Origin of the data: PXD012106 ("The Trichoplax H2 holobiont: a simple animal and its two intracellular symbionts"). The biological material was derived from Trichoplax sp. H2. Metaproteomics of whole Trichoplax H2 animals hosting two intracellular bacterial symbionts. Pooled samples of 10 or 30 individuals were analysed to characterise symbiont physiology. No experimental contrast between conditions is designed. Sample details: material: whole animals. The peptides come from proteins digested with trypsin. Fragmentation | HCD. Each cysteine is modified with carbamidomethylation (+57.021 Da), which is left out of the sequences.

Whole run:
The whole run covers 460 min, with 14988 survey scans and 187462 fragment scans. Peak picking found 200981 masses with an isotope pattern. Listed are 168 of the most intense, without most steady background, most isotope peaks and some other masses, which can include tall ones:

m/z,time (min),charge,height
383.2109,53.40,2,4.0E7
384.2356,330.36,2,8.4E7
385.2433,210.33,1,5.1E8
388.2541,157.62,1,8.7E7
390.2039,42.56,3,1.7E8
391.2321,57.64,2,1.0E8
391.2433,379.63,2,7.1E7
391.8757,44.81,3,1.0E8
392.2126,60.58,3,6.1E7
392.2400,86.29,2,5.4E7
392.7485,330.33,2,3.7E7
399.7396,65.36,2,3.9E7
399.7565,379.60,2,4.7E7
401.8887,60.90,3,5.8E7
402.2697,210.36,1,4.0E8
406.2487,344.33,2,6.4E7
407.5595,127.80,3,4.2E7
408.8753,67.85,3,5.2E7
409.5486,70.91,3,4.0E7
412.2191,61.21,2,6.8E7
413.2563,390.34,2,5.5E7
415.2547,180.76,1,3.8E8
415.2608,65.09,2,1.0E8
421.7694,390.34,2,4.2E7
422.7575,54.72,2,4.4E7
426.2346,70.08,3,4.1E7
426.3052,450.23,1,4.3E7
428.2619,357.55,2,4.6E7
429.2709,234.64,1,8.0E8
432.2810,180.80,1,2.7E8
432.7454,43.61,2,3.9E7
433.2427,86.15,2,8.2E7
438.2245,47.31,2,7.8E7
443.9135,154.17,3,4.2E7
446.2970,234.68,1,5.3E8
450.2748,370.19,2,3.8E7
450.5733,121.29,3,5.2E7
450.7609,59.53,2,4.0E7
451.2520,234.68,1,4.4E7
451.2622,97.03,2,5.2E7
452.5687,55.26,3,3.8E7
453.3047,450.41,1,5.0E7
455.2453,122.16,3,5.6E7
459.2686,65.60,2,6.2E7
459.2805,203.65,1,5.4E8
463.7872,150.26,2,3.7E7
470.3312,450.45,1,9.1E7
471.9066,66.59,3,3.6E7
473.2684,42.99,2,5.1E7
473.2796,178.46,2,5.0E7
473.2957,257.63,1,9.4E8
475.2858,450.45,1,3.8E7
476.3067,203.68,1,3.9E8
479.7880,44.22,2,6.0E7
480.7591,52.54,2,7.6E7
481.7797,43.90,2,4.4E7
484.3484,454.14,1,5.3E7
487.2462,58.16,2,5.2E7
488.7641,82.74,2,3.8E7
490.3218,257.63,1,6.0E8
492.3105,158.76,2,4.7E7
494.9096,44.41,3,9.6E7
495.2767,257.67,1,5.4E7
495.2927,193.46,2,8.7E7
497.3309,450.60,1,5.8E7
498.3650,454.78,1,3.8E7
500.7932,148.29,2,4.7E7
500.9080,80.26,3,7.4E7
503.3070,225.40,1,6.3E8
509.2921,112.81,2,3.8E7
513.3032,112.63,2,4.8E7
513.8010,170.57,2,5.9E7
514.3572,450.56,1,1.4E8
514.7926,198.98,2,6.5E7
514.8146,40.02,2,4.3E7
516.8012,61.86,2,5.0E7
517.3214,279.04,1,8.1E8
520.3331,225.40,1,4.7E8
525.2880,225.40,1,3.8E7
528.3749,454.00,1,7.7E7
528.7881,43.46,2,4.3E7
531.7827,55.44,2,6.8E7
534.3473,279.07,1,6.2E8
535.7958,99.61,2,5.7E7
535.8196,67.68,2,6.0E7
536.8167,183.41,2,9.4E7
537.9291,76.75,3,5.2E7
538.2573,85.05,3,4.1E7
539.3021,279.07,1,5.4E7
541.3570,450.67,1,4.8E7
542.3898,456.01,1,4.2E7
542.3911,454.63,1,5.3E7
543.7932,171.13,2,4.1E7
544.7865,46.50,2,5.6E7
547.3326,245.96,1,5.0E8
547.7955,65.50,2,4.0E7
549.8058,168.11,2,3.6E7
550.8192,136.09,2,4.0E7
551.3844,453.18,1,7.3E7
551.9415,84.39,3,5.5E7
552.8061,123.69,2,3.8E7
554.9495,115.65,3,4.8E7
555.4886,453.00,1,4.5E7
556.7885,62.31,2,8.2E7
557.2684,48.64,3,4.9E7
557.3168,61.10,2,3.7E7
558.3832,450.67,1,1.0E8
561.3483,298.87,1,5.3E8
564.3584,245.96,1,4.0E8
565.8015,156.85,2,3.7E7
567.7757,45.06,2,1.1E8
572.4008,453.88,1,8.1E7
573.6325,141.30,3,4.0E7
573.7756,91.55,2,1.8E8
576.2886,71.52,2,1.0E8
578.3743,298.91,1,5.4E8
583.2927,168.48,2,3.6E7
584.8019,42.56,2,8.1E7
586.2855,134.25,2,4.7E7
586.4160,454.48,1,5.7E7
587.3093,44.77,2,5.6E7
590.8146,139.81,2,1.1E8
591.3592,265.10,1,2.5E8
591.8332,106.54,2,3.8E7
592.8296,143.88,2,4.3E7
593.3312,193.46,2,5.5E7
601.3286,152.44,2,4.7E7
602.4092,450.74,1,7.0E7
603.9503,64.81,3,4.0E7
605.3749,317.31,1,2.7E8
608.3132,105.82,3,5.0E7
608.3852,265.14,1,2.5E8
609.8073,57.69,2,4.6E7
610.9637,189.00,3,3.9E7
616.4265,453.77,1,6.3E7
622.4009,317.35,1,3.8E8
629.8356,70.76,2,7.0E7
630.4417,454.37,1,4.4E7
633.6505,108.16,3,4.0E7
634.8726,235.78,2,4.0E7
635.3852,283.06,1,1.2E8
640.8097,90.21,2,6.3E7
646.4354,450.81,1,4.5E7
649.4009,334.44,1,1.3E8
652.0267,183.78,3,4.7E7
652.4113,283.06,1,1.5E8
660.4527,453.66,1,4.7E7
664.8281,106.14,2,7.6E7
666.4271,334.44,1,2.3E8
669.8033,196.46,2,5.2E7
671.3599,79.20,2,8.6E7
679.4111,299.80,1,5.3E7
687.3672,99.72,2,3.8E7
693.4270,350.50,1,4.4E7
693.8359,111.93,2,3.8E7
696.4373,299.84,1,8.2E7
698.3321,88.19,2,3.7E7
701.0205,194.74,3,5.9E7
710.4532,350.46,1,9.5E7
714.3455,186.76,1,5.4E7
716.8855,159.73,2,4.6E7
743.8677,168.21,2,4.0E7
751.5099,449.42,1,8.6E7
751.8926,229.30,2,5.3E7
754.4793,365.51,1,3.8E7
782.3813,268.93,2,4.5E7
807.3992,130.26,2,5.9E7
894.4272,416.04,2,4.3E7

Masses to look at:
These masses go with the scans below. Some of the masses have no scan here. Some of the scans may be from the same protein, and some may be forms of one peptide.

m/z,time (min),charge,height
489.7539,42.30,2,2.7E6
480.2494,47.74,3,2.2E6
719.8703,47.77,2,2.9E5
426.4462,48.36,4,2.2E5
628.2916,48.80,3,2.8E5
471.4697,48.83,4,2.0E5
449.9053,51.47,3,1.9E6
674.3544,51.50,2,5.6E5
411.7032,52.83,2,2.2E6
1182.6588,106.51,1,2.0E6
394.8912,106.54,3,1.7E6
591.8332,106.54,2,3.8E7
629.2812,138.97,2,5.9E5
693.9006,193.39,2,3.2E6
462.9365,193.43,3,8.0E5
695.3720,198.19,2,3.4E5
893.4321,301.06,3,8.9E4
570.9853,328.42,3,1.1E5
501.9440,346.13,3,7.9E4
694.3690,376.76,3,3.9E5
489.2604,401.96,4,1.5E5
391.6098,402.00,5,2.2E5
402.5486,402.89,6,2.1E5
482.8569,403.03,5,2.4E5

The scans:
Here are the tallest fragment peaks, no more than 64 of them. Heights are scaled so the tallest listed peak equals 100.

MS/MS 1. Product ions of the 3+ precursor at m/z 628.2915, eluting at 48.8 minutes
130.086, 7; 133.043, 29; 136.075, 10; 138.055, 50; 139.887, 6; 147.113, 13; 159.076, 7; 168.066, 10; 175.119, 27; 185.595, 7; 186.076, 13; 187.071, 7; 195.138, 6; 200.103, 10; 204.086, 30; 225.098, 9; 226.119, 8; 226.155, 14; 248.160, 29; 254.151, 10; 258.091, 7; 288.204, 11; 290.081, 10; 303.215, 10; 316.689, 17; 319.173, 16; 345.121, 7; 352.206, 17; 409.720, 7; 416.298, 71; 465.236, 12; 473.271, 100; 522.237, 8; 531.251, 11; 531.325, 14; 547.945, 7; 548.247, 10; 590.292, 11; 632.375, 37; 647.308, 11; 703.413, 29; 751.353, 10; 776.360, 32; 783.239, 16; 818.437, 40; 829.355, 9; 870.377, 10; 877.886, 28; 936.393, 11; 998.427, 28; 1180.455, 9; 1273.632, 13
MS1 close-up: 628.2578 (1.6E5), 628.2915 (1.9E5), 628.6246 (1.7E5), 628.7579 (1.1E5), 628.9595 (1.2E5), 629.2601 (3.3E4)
Assignment: KPSNYGECEDATDIRK (confidence 0.99)
Source protein: DOMON domain-containing protein (TRIADDRAFT_56287, B3RXQ1, Trichoplax adhaerens)
Marked peaks: y3 at 416.298, y7 at 818.437, y5 at 632.375, b7 at 776.360, imm(C(cam)) at 133.043, y6 at 703.413, y15²⁺ at 877.886, y5²⁺ at 316.689, y6²⁺ at 352.206, b2 at 226.155, y4 at 531.325, y1 at 147.113, y8-H2O²⁺ at 465.236, b5 at 590.292, b8 at 936.393, b6 at 647.308, imm(Y) at 136.075, y2 at 303.215, internal EC at 290.081, y14²⁺ at 829.355, b10 at 1180.455, y7²⁺ at 409.720, internal GE-CO at 159.076, internal GE at 187.071, y1-NH3 at 130.086
Likely co-fragmented peptide: CPSCYDPQTK [z=2] - y2 at 248.160, b2 at 258.091, b3 at 345.121, y4 at 473.271, b6 at 783.239, y8 at 998.427

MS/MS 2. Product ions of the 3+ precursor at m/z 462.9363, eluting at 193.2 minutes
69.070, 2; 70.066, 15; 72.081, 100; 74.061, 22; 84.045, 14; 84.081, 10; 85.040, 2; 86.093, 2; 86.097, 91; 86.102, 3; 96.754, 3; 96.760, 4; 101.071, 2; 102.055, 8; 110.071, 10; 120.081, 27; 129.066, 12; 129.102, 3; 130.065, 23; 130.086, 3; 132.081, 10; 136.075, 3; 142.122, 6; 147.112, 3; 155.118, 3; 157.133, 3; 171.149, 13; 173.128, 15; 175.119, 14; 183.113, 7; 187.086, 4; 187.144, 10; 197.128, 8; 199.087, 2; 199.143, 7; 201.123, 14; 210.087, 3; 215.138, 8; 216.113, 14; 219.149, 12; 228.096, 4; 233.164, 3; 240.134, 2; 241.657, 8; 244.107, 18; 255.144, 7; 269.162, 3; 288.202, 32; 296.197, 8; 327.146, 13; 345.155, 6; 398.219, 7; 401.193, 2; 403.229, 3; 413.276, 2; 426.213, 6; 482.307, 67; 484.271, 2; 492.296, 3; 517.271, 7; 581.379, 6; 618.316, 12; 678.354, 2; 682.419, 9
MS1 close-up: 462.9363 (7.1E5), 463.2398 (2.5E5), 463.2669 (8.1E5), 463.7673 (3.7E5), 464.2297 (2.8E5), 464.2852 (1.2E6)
Assignment: ITVVVGTVTNDIR (confidence 0.99)
Source protein: Large ribosomal subunit protein uL15/eL18 domain-containing protein (TRIADDRAFT_52962, B3RMX6, Trichoplax adhaerens)
Marked peaks: imm(V) at 72.081, imm(L/I) at 86.097, y2 at 288.202, imm(T) at 74.061, y1 at 175.119, y5 at 618.316, a2 at 187.144, b2 at 215.138, b3-H2O at 296.197, b2-H2O at 197.128, y4 at 517.271, y3 at 403.229, b4 at 413.276

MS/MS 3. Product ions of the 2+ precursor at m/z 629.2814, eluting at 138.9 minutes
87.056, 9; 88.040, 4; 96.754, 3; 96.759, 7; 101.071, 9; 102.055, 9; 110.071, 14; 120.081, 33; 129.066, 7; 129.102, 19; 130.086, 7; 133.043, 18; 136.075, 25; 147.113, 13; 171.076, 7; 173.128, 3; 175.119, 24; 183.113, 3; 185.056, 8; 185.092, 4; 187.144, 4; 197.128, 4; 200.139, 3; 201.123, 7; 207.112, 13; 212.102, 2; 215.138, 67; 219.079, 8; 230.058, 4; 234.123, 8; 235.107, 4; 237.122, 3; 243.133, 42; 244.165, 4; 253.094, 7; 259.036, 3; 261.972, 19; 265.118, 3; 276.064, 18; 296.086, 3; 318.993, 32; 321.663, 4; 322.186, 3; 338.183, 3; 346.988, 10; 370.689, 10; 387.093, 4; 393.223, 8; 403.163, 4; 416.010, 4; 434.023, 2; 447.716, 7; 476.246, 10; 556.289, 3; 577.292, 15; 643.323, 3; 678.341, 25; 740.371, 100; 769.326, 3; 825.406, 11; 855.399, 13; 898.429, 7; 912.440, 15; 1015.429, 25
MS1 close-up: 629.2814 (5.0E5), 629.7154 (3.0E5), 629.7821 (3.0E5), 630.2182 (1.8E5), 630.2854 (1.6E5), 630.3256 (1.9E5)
Assignment: LECDPSYAFR (confidence 0.99)
Source protein: Phosphatidate cytidylyltransferase (TRIADDRAFT_50693, B3S4Q5, Trichoplax adhaerens)
Marked peaks: y6 at 740.371, a2 at 215.138, b2 at 243.133, imm(F) at 120.081, imm(Y) at 136.075, y8 at 1015.429, y1 at 175.119, imm(C(cam)) at 133.043, internal CD at 276.064, internal YA-CO at 207.112, y7 at 855.399, y6²⁺ at 370.689, imm(E) at 102.055, y3 at 393.223, internal YA at 235.107, internal PS at 185.092, b3 at 403.163, imm(D) at 88.040, y4 at 556.289, y5 at 643.323, y2 at 322.186

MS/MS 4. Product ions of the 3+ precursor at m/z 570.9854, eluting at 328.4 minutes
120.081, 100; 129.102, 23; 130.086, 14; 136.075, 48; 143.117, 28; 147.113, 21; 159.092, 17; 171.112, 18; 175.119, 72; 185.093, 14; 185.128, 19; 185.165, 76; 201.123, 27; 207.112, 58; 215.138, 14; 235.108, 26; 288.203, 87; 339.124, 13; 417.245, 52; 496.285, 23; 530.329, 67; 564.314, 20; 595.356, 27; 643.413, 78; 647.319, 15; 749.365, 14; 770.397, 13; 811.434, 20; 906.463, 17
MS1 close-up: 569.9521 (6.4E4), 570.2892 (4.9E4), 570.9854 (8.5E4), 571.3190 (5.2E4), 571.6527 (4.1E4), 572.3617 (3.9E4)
Assignment: unassigned

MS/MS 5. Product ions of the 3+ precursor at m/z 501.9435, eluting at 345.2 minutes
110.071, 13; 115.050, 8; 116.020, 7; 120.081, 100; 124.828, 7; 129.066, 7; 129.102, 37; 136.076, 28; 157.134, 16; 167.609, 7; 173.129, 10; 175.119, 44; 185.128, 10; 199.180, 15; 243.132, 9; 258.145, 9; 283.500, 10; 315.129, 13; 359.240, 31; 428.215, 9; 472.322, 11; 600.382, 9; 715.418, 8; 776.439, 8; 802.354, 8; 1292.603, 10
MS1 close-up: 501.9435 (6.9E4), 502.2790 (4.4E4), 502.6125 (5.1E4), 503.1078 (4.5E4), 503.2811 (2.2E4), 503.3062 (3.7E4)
Assignment: AGGEILTFDQLALR (confidence 0.99)
Source protein: Large ribosomal subunit protein uL15/eL18 domain-containing protein (TRIADDRAFT_52962, B3RMX6, Trichoplax adhaerens)
Marked peaks: imm(F) at 120.081, y1 at 175.119, y3 at 359.240, internal LA-CO at 157.134, b4 at 315.129, y4 at 472.322, internal LA at 185.128, y5 at 600.382, internal EI at 243.132, b5 at 428.215, y6 at 715.418, internal GG at 115.050, b2 at 129.066

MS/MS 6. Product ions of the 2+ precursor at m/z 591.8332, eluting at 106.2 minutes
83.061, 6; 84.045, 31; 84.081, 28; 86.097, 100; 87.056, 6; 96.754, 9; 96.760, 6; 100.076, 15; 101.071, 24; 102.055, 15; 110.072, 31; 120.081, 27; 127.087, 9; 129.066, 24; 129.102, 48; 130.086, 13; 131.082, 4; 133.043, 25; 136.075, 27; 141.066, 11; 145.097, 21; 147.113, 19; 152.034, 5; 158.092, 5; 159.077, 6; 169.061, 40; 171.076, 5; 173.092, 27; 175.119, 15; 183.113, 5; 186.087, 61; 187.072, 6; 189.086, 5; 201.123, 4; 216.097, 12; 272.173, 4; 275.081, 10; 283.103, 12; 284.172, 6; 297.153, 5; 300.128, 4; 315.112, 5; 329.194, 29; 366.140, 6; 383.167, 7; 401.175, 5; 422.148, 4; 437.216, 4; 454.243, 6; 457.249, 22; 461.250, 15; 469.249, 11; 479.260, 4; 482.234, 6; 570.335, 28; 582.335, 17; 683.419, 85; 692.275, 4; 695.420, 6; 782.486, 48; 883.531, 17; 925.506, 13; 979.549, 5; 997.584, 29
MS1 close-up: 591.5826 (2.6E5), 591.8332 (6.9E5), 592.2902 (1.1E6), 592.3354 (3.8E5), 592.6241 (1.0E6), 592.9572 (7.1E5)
Assignment: GQNTVLLQGPR (confidence 0.99)
Source protein: Large ribosomal subunit protein uL15/eL18 domain-containing protein (TRIADDRAFT_52962, B3RMX6, Trichoplax adhaerens)
Marked peaks: imm(L/I) at 86.097, y6 at 683.419, b2 at 186.087, y7 at 782.486, b2-NH3 at 169.061, imm(Q-NH3) at 84.045, y3 at 329.194, y9 at 997.584, y5 at 570.335, imm(Q) at 101.071, y4 at 457.249, y8 at 883.531, y1 at 175.119, internal NT at 216.097, b3-NH3 at 283.103, b4-H2O at 383.167, b5-H2O at 482.234, imm(N) at 87.056, a2 at 158.092, internal TV-H2O at 183.113, y9-H2O at 979.549, b4 at 401.175, b3 at 300.128, y2 at 272.173, internal TV at 201.123
Likely co-fragmented peptide: ATCNFQQTEILANHK [z=3] - y1 at 147.113, b2 at 173.092, y2 at 284.172, y4 at 469.249, y5 at 582.335, y6 at 695.420, y8 at 925.506

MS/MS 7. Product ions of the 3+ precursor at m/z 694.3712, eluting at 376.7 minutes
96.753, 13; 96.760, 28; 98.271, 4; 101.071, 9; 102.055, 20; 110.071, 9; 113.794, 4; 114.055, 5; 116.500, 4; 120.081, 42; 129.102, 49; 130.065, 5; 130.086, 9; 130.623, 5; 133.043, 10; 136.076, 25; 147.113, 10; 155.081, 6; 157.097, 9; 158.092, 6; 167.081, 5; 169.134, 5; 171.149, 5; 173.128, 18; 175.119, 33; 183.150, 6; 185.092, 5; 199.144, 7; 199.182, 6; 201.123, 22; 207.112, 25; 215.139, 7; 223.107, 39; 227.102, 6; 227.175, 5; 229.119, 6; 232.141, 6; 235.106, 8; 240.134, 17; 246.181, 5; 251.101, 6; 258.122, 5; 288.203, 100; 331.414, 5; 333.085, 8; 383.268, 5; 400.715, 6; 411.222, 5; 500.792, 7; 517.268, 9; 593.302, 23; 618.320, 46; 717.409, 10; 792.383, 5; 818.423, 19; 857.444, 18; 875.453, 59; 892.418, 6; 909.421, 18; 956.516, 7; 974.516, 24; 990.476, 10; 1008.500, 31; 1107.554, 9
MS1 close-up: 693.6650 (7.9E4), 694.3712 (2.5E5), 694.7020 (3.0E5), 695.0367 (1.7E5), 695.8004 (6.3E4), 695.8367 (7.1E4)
Against scan 2, this peptide measures about 694.30 Da heavier. Recurring here: scan 2's y1, y2, y4 and y5.
Assignment: SYDSNKITVVVGTVTNDIR (confidence 0.90)
Source protein: Large ribosomal subunit protein uL15/eL18 domain-containing protein (TRIADDRAFT_52962, B3RMX6, Trichoplax adhaerens)
Marked peaks: y2 at 288.203, y8 at 875.453, internal VG-CO at 129.102, y5 at 618.320, a2 at 223.107, y1 at 175.119, b9 at 1008.500, imm(Y) at 136.076, y9 at 974.516, internal TV at 201.123, y7 at 818.423, b8 at 909.421, y8-H2O at 857.444, internal TV-CO at 173.128, b9-H2O at 990.476, y4 at 517.268, b10 at 1107.554, internal VG at 157.097, y9-H2O at 956.516, internal IT at 215.139, internal VV at 199.144, b8-NH3 at 892.418, b2 at 251.101, internal DI at 229.119, y1-NH3 at 158.092, y7-H2O²⁺ at 400.715, internal VV-CO at 171.149

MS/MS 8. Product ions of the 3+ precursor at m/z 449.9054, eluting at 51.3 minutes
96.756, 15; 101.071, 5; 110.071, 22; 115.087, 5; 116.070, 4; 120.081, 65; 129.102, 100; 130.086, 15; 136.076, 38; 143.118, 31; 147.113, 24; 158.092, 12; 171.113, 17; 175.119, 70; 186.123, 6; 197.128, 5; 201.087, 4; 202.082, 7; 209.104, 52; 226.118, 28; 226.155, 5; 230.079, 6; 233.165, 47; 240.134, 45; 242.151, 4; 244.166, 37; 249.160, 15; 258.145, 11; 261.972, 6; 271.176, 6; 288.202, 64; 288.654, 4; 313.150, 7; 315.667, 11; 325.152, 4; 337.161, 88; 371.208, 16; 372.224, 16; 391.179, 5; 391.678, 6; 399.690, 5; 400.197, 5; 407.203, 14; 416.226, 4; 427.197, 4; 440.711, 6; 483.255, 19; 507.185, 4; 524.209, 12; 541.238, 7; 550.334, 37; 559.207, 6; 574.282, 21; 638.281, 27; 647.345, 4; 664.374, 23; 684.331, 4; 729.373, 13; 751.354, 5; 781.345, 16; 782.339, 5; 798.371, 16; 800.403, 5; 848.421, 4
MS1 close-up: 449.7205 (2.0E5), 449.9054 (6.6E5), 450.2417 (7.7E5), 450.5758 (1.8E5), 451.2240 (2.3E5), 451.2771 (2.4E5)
Assignment: KEPQSNNVYIR (confidence 0.99)
Source protein: Large ribosomal subunit protein uL15/eL18 domain-containing protein (TRIADDRAFT_52962, B3RMX6, Trichoplax adhaerens)
Marked peaks: y1 at 175.119, y2 at 288.202, b2-H2O at 240.134, imm(Y) at 136.076, y4 at 550.334, y5 at 664.374, b4 at 483.255, b7 at 798.371, b7-NH3 at 781.345, y1-NH3 at 158.092, b2 at 258.145, internal PQSNN at 541.238, internal PQS at 313.150, b8-NH3²⁺ at 440.711, y2-NH3 at 271.176, imm(Q) at 101.071, b7²⁺ at 399.690, b7-NH3²⁺ at 391.179, b6 at 684.331, y5-NH3 at 647.345, y7-NH3 at 848.421

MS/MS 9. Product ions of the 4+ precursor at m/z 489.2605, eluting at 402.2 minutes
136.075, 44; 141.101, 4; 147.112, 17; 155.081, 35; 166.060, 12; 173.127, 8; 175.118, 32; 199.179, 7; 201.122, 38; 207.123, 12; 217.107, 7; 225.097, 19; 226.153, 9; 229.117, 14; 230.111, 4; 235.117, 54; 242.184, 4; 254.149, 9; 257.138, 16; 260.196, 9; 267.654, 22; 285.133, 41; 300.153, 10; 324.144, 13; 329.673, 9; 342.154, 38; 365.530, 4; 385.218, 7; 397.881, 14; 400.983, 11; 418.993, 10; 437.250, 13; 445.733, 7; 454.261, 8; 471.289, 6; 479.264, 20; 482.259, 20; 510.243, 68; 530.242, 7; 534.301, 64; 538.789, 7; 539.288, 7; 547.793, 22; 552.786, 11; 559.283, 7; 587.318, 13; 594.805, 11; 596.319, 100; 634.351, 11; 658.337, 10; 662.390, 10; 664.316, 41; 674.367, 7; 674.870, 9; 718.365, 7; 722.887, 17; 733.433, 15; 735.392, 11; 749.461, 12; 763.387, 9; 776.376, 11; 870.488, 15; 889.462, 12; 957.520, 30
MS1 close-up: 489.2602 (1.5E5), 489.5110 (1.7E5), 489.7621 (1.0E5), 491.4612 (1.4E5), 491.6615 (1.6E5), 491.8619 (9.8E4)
Assignment: HFGPAPGVPHSHAKPYVR (confidence 0.99)
Source protein: Large ribosomal subunit protein uL15/eL18 domain-containing protein (TRIADDRAFT_52962, B3RMX6, Trichoplax adhaerens)
Marked peaks: y10²⁺ at 596.319, b5 at 510.243, y4 at 534.301, internal PH at 235.117, imm(Y) at 136.075, b2 at 285.133, b7 at 664.316, b3 at 342.154, internal GP at 155.081, y1 at 175.118, y8 at 957.520, y4²⁺ at 267.654, y9²⁺ at 547.793, y13³⁺ at 482.259, y8²⁺ at 479.264, internal HS at 225.097, y13²⁺ at 722.887, a2 at 257.138, y7 at 870.488, y6 at 733.433, y10³⁺ at 397.881, y10-H2O²⁺ at 587.318, b3-H2O at 324.144, y3 at 437.250, internal PH-CO at 207.123, a8 at 735.392, y5 at 662.390, internal PHSHAK at 658.337, y12²⁺ M+1 at 674.870, internal KP at 226.153, b8 at 763.387, internal PGV at 254.149, y12²⁺ at 674.367, internal PHSHA at 530.242, y9-H2O²⁺ M+1 at 539.288, y9-H2O²⁺ at 538.789, y9³⁺ at 365.530

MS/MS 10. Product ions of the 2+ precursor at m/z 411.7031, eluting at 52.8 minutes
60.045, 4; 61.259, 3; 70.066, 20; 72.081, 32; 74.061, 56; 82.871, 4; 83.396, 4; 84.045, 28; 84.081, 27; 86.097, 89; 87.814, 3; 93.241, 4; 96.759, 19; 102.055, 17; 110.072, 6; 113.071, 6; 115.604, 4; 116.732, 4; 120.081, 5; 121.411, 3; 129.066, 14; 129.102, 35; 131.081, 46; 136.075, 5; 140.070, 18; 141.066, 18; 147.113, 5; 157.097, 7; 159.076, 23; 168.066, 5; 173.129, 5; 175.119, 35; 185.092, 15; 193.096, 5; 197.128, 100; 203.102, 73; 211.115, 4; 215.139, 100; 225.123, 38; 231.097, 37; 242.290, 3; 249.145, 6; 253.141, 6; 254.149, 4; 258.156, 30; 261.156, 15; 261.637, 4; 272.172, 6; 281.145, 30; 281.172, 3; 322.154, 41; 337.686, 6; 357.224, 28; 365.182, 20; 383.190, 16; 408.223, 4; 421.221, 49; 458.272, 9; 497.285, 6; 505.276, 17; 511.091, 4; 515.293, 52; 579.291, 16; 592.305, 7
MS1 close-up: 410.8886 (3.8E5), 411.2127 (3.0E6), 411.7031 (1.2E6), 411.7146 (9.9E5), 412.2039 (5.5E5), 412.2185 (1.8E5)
Assignment: TESPFNK (confidence 0.99)
Source protein: Large ribosomal subunit protein uL15/eL18 domain-containing protein (TRIADDRAFT_52962, B3RMX6, Trichoplax adhaerens)
Marked peaks: a2 at 203.102, a1 at 74.061, b2 at 231.097, y1-H2O at 129.102, imm(E-H2O) at 84.045, imm(K-NH3) at 84.081, imm(P) at 70.066, y4 at 505.276, imm(E) at 102.055, y2 at 261.156, y5 at 592.305, y4²⁺ at 253.141, imm(F) at 120.081, y1 at 147.113, y3 at 408.223, imm(S) at 60.045

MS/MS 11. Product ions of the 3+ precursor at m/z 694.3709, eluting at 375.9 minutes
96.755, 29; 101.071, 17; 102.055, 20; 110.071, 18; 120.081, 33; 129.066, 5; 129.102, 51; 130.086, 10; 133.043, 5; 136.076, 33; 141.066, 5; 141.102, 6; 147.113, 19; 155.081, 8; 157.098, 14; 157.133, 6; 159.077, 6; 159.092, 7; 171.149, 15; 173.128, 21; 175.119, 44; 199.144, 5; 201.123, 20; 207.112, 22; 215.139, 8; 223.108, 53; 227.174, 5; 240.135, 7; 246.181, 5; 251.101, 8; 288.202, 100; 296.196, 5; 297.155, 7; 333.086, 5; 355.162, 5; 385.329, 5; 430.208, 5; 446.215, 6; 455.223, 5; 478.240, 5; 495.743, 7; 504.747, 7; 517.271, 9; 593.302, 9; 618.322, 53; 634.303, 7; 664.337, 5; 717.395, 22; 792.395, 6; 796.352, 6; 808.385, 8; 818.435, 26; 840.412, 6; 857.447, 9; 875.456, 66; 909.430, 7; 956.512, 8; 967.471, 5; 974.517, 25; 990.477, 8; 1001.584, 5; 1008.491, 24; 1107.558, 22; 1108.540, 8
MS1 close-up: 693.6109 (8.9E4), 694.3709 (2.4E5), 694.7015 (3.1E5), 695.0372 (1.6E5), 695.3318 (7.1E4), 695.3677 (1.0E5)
Same precursor as scan 7. Recurring here: scan 7's b10, y1, y2, y4, y5, y7, y8 and y9.
Assignment: SYDSNKITVVVGTVTNDIR (confidence 0.90)
Source protein: Large ribosomal subunit protein uL15/eL18 domain-containing protein (TRIADDRAFT_52962, B3RMX6, Trichoplax adhaerens)
Marked peaks: y2 at 288.202, y8 at 875.456, y5 at 618.322, a2 at 223.108, internal VG-CO at 129.102, y1 at 175.119, imm(Y) at 136.076, y7 at 818.435, y9 at 974.517, b9 at 1008.491, y6 at 717.395, b10 at 1107.558, internal TV-CO at 173.128, internal TV at 201.123, internal VV-CO at 171.149, internal VG at 157.098, y4 at 517.271, y8-H2O at 857.447, y9-H2O at 956.512, b9-H2O at 990.477, internal IT at 215.139, b7 at 808.385, b2 at 251.101, b9²⁺ at 504.747, b9-H2O²⁺ at 495.743, b8 at 909.430, b8-H2O²⁺ at 446.215, internal GT at 159.077, b8²⁺ at 455.223, internal VV at 199.144, internal GT-H2O at 141.066

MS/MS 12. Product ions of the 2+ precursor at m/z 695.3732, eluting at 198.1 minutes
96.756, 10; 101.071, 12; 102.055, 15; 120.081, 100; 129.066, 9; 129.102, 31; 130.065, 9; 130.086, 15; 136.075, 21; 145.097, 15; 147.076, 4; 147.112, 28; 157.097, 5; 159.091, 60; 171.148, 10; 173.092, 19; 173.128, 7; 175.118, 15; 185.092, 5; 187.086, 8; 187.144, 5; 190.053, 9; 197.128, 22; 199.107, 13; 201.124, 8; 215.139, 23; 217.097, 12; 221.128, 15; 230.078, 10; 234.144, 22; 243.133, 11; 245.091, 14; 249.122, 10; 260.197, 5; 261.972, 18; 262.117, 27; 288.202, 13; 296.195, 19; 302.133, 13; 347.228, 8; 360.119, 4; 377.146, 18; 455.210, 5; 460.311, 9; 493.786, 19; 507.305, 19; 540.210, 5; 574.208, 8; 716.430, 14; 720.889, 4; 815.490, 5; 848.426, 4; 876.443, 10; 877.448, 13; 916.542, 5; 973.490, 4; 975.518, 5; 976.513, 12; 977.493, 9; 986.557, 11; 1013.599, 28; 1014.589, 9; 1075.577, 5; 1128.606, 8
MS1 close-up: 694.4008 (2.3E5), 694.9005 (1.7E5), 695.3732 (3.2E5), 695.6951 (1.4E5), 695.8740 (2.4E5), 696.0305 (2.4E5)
Assignment: FNDPTVQQILSK (confidence 0.99)
Source protein: 28S ribosomal protein S22, mitochondrial (TRIADDRAFT_15952, B3RMJ0, Trichoplax adhaerens)
Marked peaks: imm(F) at 120.081, y1-H2O at 129.102, y9 at 1013.599, y1 at 147.112, b2 at 262.117, y2 at 234.144, y9²⁺ at 507.305, b3 at 377.146, y1-NH3 at 130.086, y6 at 716.430, b2-NH3 at 245.091, imm(Q) at 101.071, y4 at 460.311, y3 at 347.228, y8 at 916.542, y7 at 815.490, b3-NH3 at 360.119

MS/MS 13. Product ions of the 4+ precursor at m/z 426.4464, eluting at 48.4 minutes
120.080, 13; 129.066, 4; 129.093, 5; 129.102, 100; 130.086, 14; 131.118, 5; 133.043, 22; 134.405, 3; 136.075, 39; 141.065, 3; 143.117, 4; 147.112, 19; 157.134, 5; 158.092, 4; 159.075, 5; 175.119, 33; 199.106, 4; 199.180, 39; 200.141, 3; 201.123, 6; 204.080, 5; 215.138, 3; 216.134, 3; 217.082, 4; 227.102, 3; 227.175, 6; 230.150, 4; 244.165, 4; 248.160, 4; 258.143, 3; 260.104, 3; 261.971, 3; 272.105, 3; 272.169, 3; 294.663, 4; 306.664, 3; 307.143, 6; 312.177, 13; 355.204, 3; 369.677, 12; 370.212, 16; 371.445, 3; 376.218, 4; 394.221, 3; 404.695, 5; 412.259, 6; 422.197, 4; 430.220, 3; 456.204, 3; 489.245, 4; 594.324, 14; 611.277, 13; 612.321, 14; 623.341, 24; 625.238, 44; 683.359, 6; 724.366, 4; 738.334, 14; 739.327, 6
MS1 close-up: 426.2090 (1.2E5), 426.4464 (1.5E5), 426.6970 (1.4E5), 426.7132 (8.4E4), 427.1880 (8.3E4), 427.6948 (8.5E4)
Assignment: unknown

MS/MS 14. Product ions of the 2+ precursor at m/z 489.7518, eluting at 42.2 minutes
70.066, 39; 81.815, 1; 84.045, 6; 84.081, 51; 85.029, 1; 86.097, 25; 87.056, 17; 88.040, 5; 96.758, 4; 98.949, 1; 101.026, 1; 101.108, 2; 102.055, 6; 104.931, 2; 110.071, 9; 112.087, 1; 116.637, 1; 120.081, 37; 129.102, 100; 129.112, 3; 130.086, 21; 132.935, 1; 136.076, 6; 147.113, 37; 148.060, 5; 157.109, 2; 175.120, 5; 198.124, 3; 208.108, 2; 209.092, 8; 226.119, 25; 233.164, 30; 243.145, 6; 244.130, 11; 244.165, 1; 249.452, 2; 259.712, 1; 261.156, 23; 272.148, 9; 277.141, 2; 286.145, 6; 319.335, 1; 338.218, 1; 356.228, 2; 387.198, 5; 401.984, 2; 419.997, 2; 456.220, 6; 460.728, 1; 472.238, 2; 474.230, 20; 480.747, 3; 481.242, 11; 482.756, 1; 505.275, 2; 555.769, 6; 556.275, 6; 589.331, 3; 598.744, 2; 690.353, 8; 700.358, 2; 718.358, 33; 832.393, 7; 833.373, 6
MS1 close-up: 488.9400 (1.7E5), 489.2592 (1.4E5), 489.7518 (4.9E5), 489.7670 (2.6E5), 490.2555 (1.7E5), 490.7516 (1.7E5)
Relative to scan 10, this peptide measures about 156.10 Da heavier. Shared peaks include scan 10's y1, y2 and y4. Moved by the same mass: that scan's b2 to 387.198 (b3 here).
Assignment: RTESPFNK (confidence 0.80)
Source protein: Large ribosomal subunit protein uL15/eL18 domain-containing protein (TRIADDRAFT_52962, B3RMX6, Trichoplax adhaerens), if the peptide is right
Marked peaks: y1-H2O at 129.102, imm(K-NH3) at 84.081, imm(P) at 70.066, imm(F) at 120.081, y1 at 147.113, y2 at 261.156, y1-NH3 at 130.086, b4 at 474.230, imm(N) at 87.056, precursor-NH3²⁺ at 481.242, y2-NH3 at 244.130, b7 at 832.393, imm(E) at 102.055, y2-H2O at 243.145, imm(E-H2O) at 84.045, b5²⁺ at 286.145, b4-H2O at 456.220, b3 at 387.198, a1 at 129.112, precursor-H2O²⁺ at 480.747, y4 at 505.275, imm(K) at 101.108, b5-H2O²⁺ at 277.141, imm(R-NH3) at 112.087

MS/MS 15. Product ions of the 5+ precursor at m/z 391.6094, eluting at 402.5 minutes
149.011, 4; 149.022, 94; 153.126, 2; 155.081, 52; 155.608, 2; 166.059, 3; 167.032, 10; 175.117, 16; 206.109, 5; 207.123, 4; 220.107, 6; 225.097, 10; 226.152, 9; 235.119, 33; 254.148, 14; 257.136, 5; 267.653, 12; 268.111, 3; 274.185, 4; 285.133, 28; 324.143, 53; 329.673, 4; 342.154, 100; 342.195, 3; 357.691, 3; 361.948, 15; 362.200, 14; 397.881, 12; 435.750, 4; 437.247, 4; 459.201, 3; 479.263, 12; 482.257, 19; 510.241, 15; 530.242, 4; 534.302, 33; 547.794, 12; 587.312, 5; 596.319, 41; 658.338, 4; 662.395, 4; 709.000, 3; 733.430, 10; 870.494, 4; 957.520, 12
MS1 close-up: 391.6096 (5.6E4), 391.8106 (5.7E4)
Same neutral mass as scan 9, in a different charge state and at about the same time. Shared peaks include that scan's y6, y7, y8, y8²⁺, y9²⁺, y10²⁺, y10³⁺ and y13³⁺.
Assignment: HFGPAPGVPHSHAKPYVR (confidence 0.99)
Source protein: Large ribosomal subunit protein uL15/eL18 domain-containing protein (TRIADDRAFT_52962, B3RMX6, Trichoplax adhaerens)
Marked peaks: b3 at 342.154, b3-H2O at 324.143, internal GP at 155.081, y10²⁺ at 596.319, y4 at 534.302, internal PH at 235.119, b2 at 285.133, y13³⁺ at 482.257, y1 at 175.117, b5 at 510.241, internal PGV at 254.148, y8²⁺ at 479.263, y10³⁺ at 397.881, y4²⁺ at 267.653, y9²⁺ at 547.794, y8 at 957.520, internal HS at 225.097, y6 at 733.430, internal KP at 226.152, b4²⁺ at 220.107, a2 at 257.136, y10-H2O²⁺ at 587.312, y7 at 870.494, internal PH-CO at 207.123, internal PHSHAK at 658.338, y3 at 437.247, y2 at 274.185, y7²⁺ at 435.750, internal PHSHA at 530.242, y5 at 662.395

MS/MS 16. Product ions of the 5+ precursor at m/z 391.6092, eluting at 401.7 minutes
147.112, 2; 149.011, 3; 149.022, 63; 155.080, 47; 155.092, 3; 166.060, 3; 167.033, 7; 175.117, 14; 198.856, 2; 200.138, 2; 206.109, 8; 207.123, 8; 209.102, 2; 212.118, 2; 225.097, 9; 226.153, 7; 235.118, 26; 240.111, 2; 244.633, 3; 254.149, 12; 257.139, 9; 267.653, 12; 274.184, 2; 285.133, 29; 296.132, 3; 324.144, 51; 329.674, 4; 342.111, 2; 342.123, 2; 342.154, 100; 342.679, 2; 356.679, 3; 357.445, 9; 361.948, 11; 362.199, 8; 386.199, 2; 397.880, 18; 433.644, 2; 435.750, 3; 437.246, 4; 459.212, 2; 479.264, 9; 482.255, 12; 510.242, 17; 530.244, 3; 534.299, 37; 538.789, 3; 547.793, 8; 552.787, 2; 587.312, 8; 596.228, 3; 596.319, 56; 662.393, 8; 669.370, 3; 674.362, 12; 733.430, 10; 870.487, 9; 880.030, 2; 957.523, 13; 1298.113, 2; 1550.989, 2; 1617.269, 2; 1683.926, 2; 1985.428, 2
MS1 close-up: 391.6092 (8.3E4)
The same precursor as scan 15. Recurring here: that scan's y6, y7, y7²⁺, y8, y8²⁺, y9²⁺, y10²⁺ and y10³⁺.
Assignment: HFGPAPGVPHSHAKPYVR (confidence 0.99)
Source protein: Large ribosomal subunit protein uL15/eL18 domain-containing protein (TRIADDRAFT_52962, B3RMX6, Trichoplax adhaerens)
Marked peaks: b3 at 342.154, y10²⁺ at 596.319, b3-H2O at 324.144, internal GP at 155.080, y4 at 534.299, b2 at 285.133, internal PH at 235.118, y10³⁺ at 397.880, b5 at 510.242, y1 at 175.117, y8 at 957.523, y4²⁺ at 267.653, internal PGV at 254.149, y12²⁺ at 674.362, y6 at 733.430, y7 at 870.487, a2 at 257.139, y8²⁺ at 479.264, internal HS at 225.097, y5 at 662.393, internal PH-CO at 207.123, y9²⁺ at 547.793, y10-H2O²⁺ at 587.312, internal KP at 226.153, y3 at 437.246, y7²⁺ at 435.750, internal PHSHA at 530.244, y9-H2O²⁺ at 538.789, internal SHA at 296.132, internal AK at 200.138, internal HA at 209.102, y2 at 274.184

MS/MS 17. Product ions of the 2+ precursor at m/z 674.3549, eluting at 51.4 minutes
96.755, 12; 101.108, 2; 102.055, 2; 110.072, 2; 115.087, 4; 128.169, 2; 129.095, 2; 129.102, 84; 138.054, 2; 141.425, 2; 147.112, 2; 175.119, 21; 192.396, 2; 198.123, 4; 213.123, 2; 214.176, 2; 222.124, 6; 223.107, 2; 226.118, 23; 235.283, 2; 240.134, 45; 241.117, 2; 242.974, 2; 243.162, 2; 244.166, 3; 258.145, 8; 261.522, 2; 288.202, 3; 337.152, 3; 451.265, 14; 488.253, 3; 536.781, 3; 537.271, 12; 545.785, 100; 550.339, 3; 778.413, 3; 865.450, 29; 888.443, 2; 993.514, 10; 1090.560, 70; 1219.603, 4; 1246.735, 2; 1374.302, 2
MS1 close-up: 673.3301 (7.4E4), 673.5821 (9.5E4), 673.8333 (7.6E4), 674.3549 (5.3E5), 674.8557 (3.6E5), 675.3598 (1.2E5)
Same neutral mass as scan 8, at another charge and at about the same time. Shared peaks include scan 8's b2, y1, y2 and y4.
Assignment: KEPQSNNVYIR (confidence 0.99)
Source protein: Large ribosomal subunit protein uL15/eL18 domain-containing protein (TRIADDRAFT_52962, B3RMX6, Trichoplax adhaerens)
Marked peaks: y9²⁺ at 545.785, y9 at 1090.560, b2-H2O at 240.134, y7 at 865.450, internal PQ at 226.118, y1 at 175.119, y3 at 451.265, y9-NH3²⁺ at 537.271, y8 at 993.514, b2 at 258.145, y10 at 1219.603, internal PQ-CO at 198.123, y2 at 288.202, y4 at 550.339, y8-H2O²⁺ at 488.253, y6 at 778.413, y9-H2O²⁺ at 536.781, imm(E) at 102.055, a1 at 101.108, b2-NH3 at 241.117

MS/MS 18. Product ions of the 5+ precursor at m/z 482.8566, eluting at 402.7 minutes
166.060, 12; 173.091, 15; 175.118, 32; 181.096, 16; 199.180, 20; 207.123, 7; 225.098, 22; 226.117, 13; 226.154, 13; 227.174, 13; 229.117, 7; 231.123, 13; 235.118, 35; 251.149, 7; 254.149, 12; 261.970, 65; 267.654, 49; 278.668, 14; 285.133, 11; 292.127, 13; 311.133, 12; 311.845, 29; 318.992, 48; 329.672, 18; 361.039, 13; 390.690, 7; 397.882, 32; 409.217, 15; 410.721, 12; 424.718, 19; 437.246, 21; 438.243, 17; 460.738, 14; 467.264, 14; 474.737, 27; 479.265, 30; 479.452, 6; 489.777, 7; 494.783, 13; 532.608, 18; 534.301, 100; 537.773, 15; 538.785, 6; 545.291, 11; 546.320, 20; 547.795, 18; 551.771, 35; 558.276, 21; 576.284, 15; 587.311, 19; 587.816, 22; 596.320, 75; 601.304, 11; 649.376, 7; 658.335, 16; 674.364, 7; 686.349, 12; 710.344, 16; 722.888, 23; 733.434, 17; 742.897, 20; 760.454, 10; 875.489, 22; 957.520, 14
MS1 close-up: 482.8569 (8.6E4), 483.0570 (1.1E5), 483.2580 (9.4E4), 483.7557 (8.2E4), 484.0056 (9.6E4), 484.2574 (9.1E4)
Against scan 9, this peptide measures about 456.23 Da heavier. Recurring here: that scan's y6, y8, y8²⁺, y9²⁺, y10²⁺, y10³⁺, y12²⁺ and y13²⁺.
Assignment: EAQKHFGPAPGVPHSHAKPYVR (confidence 0.90)
Source protein: Large ribosomal subunit protein uL15/eL18 domain-containing protein (TRIADDRAFT_52962, B3RMX6, Trichoplax adhaerens)
Marked peaks: y4 at 534.301, y10²⁺ at 596.320, y4²⁺ at 267.654, b11-H2O²⁺ at 551.771, internal PH at 235.118, y10³⁺ at 397.882, y1 at 175.118, y8²⁺ at 479.265, b9-H2O²⁺ at 474.737, y13²⁺ at 722.888, internal HS at 225.098, y10-H2O²⁺ M+1 at 587.816, y3 at 437.246, y10-H2O²⁺ at 587.311, y9²⁺ at 547.795, y6 at 733.434, internal PHSHAK at 658.335, b5-H2O at 576.284, a2 at 173.091, y8 at 957.520, internal GPA at 226.117, internal KP at 226.154, internal PGV at 254.149, b3-H2O at 311.133, b12-H2O²⁺ at 601.304, internal HF at 285.133, b7-H2O²⁺ at 390.690, internal PH-CO at 207.123, y12²⁺ at 674.364, y9-H2O²⁺ at 538.785, precursor-NH3⁵⁺ at 479.452

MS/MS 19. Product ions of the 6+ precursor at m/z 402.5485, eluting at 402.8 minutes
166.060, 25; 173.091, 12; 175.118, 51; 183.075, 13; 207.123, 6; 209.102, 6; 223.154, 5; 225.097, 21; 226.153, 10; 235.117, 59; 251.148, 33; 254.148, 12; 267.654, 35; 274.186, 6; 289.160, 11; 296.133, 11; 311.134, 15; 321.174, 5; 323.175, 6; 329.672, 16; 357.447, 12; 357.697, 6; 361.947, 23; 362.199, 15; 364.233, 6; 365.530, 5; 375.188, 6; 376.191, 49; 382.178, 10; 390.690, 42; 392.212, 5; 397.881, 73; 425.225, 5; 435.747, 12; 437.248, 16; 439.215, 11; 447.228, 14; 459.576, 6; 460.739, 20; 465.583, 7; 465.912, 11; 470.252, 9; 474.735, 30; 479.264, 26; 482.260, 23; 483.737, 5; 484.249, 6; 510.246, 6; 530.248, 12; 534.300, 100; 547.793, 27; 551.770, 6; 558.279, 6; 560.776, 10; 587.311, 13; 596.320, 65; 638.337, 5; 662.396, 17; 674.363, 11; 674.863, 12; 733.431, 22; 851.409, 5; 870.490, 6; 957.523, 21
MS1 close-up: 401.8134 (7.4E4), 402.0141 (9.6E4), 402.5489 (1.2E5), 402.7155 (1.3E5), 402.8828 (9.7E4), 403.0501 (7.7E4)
Same neutral mass as scan 18, in a different charge state and at about the same time. The peaks in common include scan 18's y4²⁺, y6, y8, y8²⁺, y9²⁺, y10²⁺, y10³⁺ and y12²⁺.
Assignment: EAQKHFGPAPGVPHSHAKPYVR (confidence 0.99)
Source protein: Large ribosomal subunit protein uL15/eL18 domain-containing protein (TRIADDRAFT_52962, B3RMX6, Trichoplax adhaerens)
Marked peaks: y4 at 534.300, y10³⁺ at 397.881, y10²⁺ at 596.320, internal PH at 235.117, y1 at 175.118, b7-H2O²⁺ at 390.690, y4²⁺ at 267.654, b9-H2O²⁺ at 474.735, y9²⁺ at 547.793, y8²⁺ at 479.264, y13³⁺ at 482.260, y6 at 733.431, internal HS at 225.097, y8 at 957.523, y5 at 662.396, y3 at 437.248, b3-H2O at 311.134, y10-H2O²⁺ at 587.311, b2-H2O at 183.075, y7²⁺ at 435.747, y12²⁺ M+1 at 674.863, internal PGV at 254.148, internal PHSHA at 530.248, a2 at 173.091, b8-H2O²⁺ at 439.215, internal SHA at 296.133, y12²⁺ at 674.363, b11²⁺ at 560.776, internal KP at 226.153, internal PH-CO at 207.123, internal HA at 209.102, y2 at 274.186, b11-H2O²⁺ at 551.770, y7 at 870.490, y9³⁺ at 365.530, b9²⁺ at 483.737

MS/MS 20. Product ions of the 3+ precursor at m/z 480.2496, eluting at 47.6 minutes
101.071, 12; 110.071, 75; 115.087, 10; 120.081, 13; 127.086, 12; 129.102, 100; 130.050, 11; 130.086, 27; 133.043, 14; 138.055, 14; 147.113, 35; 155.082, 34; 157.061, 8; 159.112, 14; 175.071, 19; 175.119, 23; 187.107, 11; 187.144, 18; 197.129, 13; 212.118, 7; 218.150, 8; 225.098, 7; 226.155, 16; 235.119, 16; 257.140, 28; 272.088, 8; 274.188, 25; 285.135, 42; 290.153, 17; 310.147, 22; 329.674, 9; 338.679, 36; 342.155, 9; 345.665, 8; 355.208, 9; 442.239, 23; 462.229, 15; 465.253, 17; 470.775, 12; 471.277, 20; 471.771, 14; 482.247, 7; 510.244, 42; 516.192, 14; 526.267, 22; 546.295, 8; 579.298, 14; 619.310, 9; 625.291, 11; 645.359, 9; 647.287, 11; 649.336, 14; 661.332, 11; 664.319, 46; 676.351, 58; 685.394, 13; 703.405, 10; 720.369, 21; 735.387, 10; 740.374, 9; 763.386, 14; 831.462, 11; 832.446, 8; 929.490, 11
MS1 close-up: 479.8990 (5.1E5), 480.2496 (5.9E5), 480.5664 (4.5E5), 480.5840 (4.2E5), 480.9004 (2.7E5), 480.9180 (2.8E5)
Relative to scan 16, the neutral mass is about 515.28 Da lighter. The peaks in common include scan 16's b2, b3 and b5. Moved by the same mass, divided by the ion's charge: that scan's y5 to 147.113 (y1 here), y6 to 218.150 (y2 here), y7 to 355.208 (y3 here), y8 to 442.239 (y4 here), y9²⁺ to 290.153 (y5²⁺ here).
Assignment: HFGPAPGVPHSHAK (confidence 0.99)
Source protein: Large ribosomal subunit protein uL15/eL18 domain-containing protein (TRIADDRAFT_52962, B3RMX6, Trichoplax adhaerens)
Marked peaks: y1-H2O at 129.102, imm(H) at 110.071, y6 at 676.351, b7 at 664.319, b5 at 510.244, b2 at 285.135, y6²⁺ at 338.679, y1 at 147.113, internal GP at 155.082, a2 at 257.140, y1-NH3 at 130.086, y4 at 442.239, y5²⁺ at 290.153, y9²⁺ at 465.253, internal PH at 235.119, b8 at 763.386, y5 at 579.298, internal VP at 197.129, imm(F) at 120.081, internal GP-CO at 127.086, y9 at 929.490, a8 at 735.387, y6-H2O²⁺ at 329.674, y3 at 355.208, b3 at 342.155, y2 at 218.150, y8 at 832.446, a5 at 482.247, internal HS at 225.098

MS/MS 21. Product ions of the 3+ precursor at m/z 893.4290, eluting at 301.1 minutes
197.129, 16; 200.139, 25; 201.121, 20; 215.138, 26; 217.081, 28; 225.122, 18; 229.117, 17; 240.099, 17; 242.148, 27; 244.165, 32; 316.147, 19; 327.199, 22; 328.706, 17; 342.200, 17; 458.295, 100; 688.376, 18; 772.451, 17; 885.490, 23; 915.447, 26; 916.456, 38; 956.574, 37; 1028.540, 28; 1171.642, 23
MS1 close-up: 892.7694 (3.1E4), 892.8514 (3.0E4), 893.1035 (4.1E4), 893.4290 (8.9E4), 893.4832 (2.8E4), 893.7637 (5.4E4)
Assignment: unidentified

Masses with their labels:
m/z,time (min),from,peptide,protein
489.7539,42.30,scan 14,RTESPFNK (uncertain),"Large ribosomal subunit protein uL15/eL18 domain-containing protein (B3RMX6), if the peptide is right"
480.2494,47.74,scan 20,HFGPAPGVPHSHAK,Large ribosomal subunit protein uL15/eL18 domain-containing protein (B3RMX6)
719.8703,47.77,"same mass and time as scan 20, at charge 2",HFGPAPGVPHSHAK,Large ribosomal subunit protein uL15/eL18 domain-containing protein (B3RMX6)
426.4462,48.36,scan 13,no label,-
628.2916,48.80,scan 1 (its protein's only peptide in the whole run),KPSNYGECEDATDIRK,DOMON domain-containing protein (B3RXQ1) (rests on one peptide)
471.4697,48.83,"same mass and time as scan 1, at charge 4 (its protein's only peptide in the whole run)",KPSNYGECEDATDIRK,DOMON domain-containing protein (B3RXQ1) (rests on one peptide)
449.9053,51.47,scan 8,KEPQSNNVYIR,Large ribosomal subunit protein uL15/eL18 domain-containing protein (B3RMX6)
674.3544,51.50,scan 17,KEPQSNNVYIR,Large ribosomal subunit protein uL15/eL18 domain-containing protein (B3RMX6)
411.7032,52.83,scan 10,TESPFNK,Large ribosomal subunit protein uL15/eL18 domain-containing protein (B3RMX6)
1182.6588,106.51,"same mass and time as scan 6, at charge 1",GQNTVLLQGPR,Large ribosomal subunit protein uL15/eL18 domain-containing protein (B3RMX6)
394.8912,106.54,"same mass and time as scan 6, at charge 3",GQNTVLLQGPR,Large ribosomal subunit protein uL15/eL18 domain-containing protein (B3RMX6)
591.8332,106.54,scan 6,GQNTVLLQGPR,Large ribosomal subunit protein uL15/eL18 domain-containing protein (B3RMX6)
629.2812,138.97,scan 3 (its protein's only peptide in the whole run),LECDPSYAFR,Phosphatidate cytidylyltransferase (B3S4Q5) (rests on one peptide)
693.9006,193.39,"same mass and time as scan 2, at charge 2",ITVVVGTVTNDIR,Large ribosomal subunit protein uL15/eL18 domain-containing protein (B3RMX6)
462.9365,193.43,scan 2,ITVVVGTVTNDIR,Large ribosomal subunit protein uL15/eL18 domain-containing protein (B3RMX6)
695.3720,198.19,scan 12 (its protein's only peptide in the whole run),FNDPTVQQILSK,"28S ribosomal protein S22, mitochondrial (B3RMJ0) (rests on one peptide)"
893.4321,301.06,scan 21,no label,-
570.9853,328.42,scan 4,no label,-
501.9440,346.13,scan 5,AGGEILTFDQLALR,Large ribosomal subunit protein uL15/eL18 domain-containing protein (B3RMX6)
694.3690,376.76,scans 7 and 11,SYDSNKITVVVGTVTNDIR,Large ribosomal subunit protein uL15/eL18 domain-containing protein (B3RMX6)
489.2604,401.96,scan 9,HFGPAPGVPHSHAKPYVR,Large ribosomal subunit protein uL15/eL18 domain-containing protein (B3RMX6)
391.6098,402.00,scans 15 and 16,HFGPAPGVPHSHAKPYVR,Large ribosomal subunit protein uL15/eL18 domain-containing protein (B3RMX6)
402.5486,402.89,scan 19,EAQKHFGPAPGVPHSHAKPYVR,Large ribosomal subunit protein uL15/eL18 domain-containing protein (B3RMX6)
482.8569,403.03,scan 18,EAQKHFGPAPGVPHSHAKPYVR,Large ribosomal subunit protein uL15/eL18 domain-containing protein (B3RMX6)

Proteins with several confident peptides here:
- Scans 2, 5, 6, 7, 8, 9, 10, 11, 15, 16, 17, 18, 19 and 20: 9 peptides of Large ribosomal subunit protein uL15/eL18 domain-containing protein (TRIADDRAFT_52962, B3RMX6, Trichoplax adhaerens). These scans cover residues 16-26, 39-45, 72-90, 115-128, 132-142 and 146-167 of its 187 residues. Scan 14 may belong here too.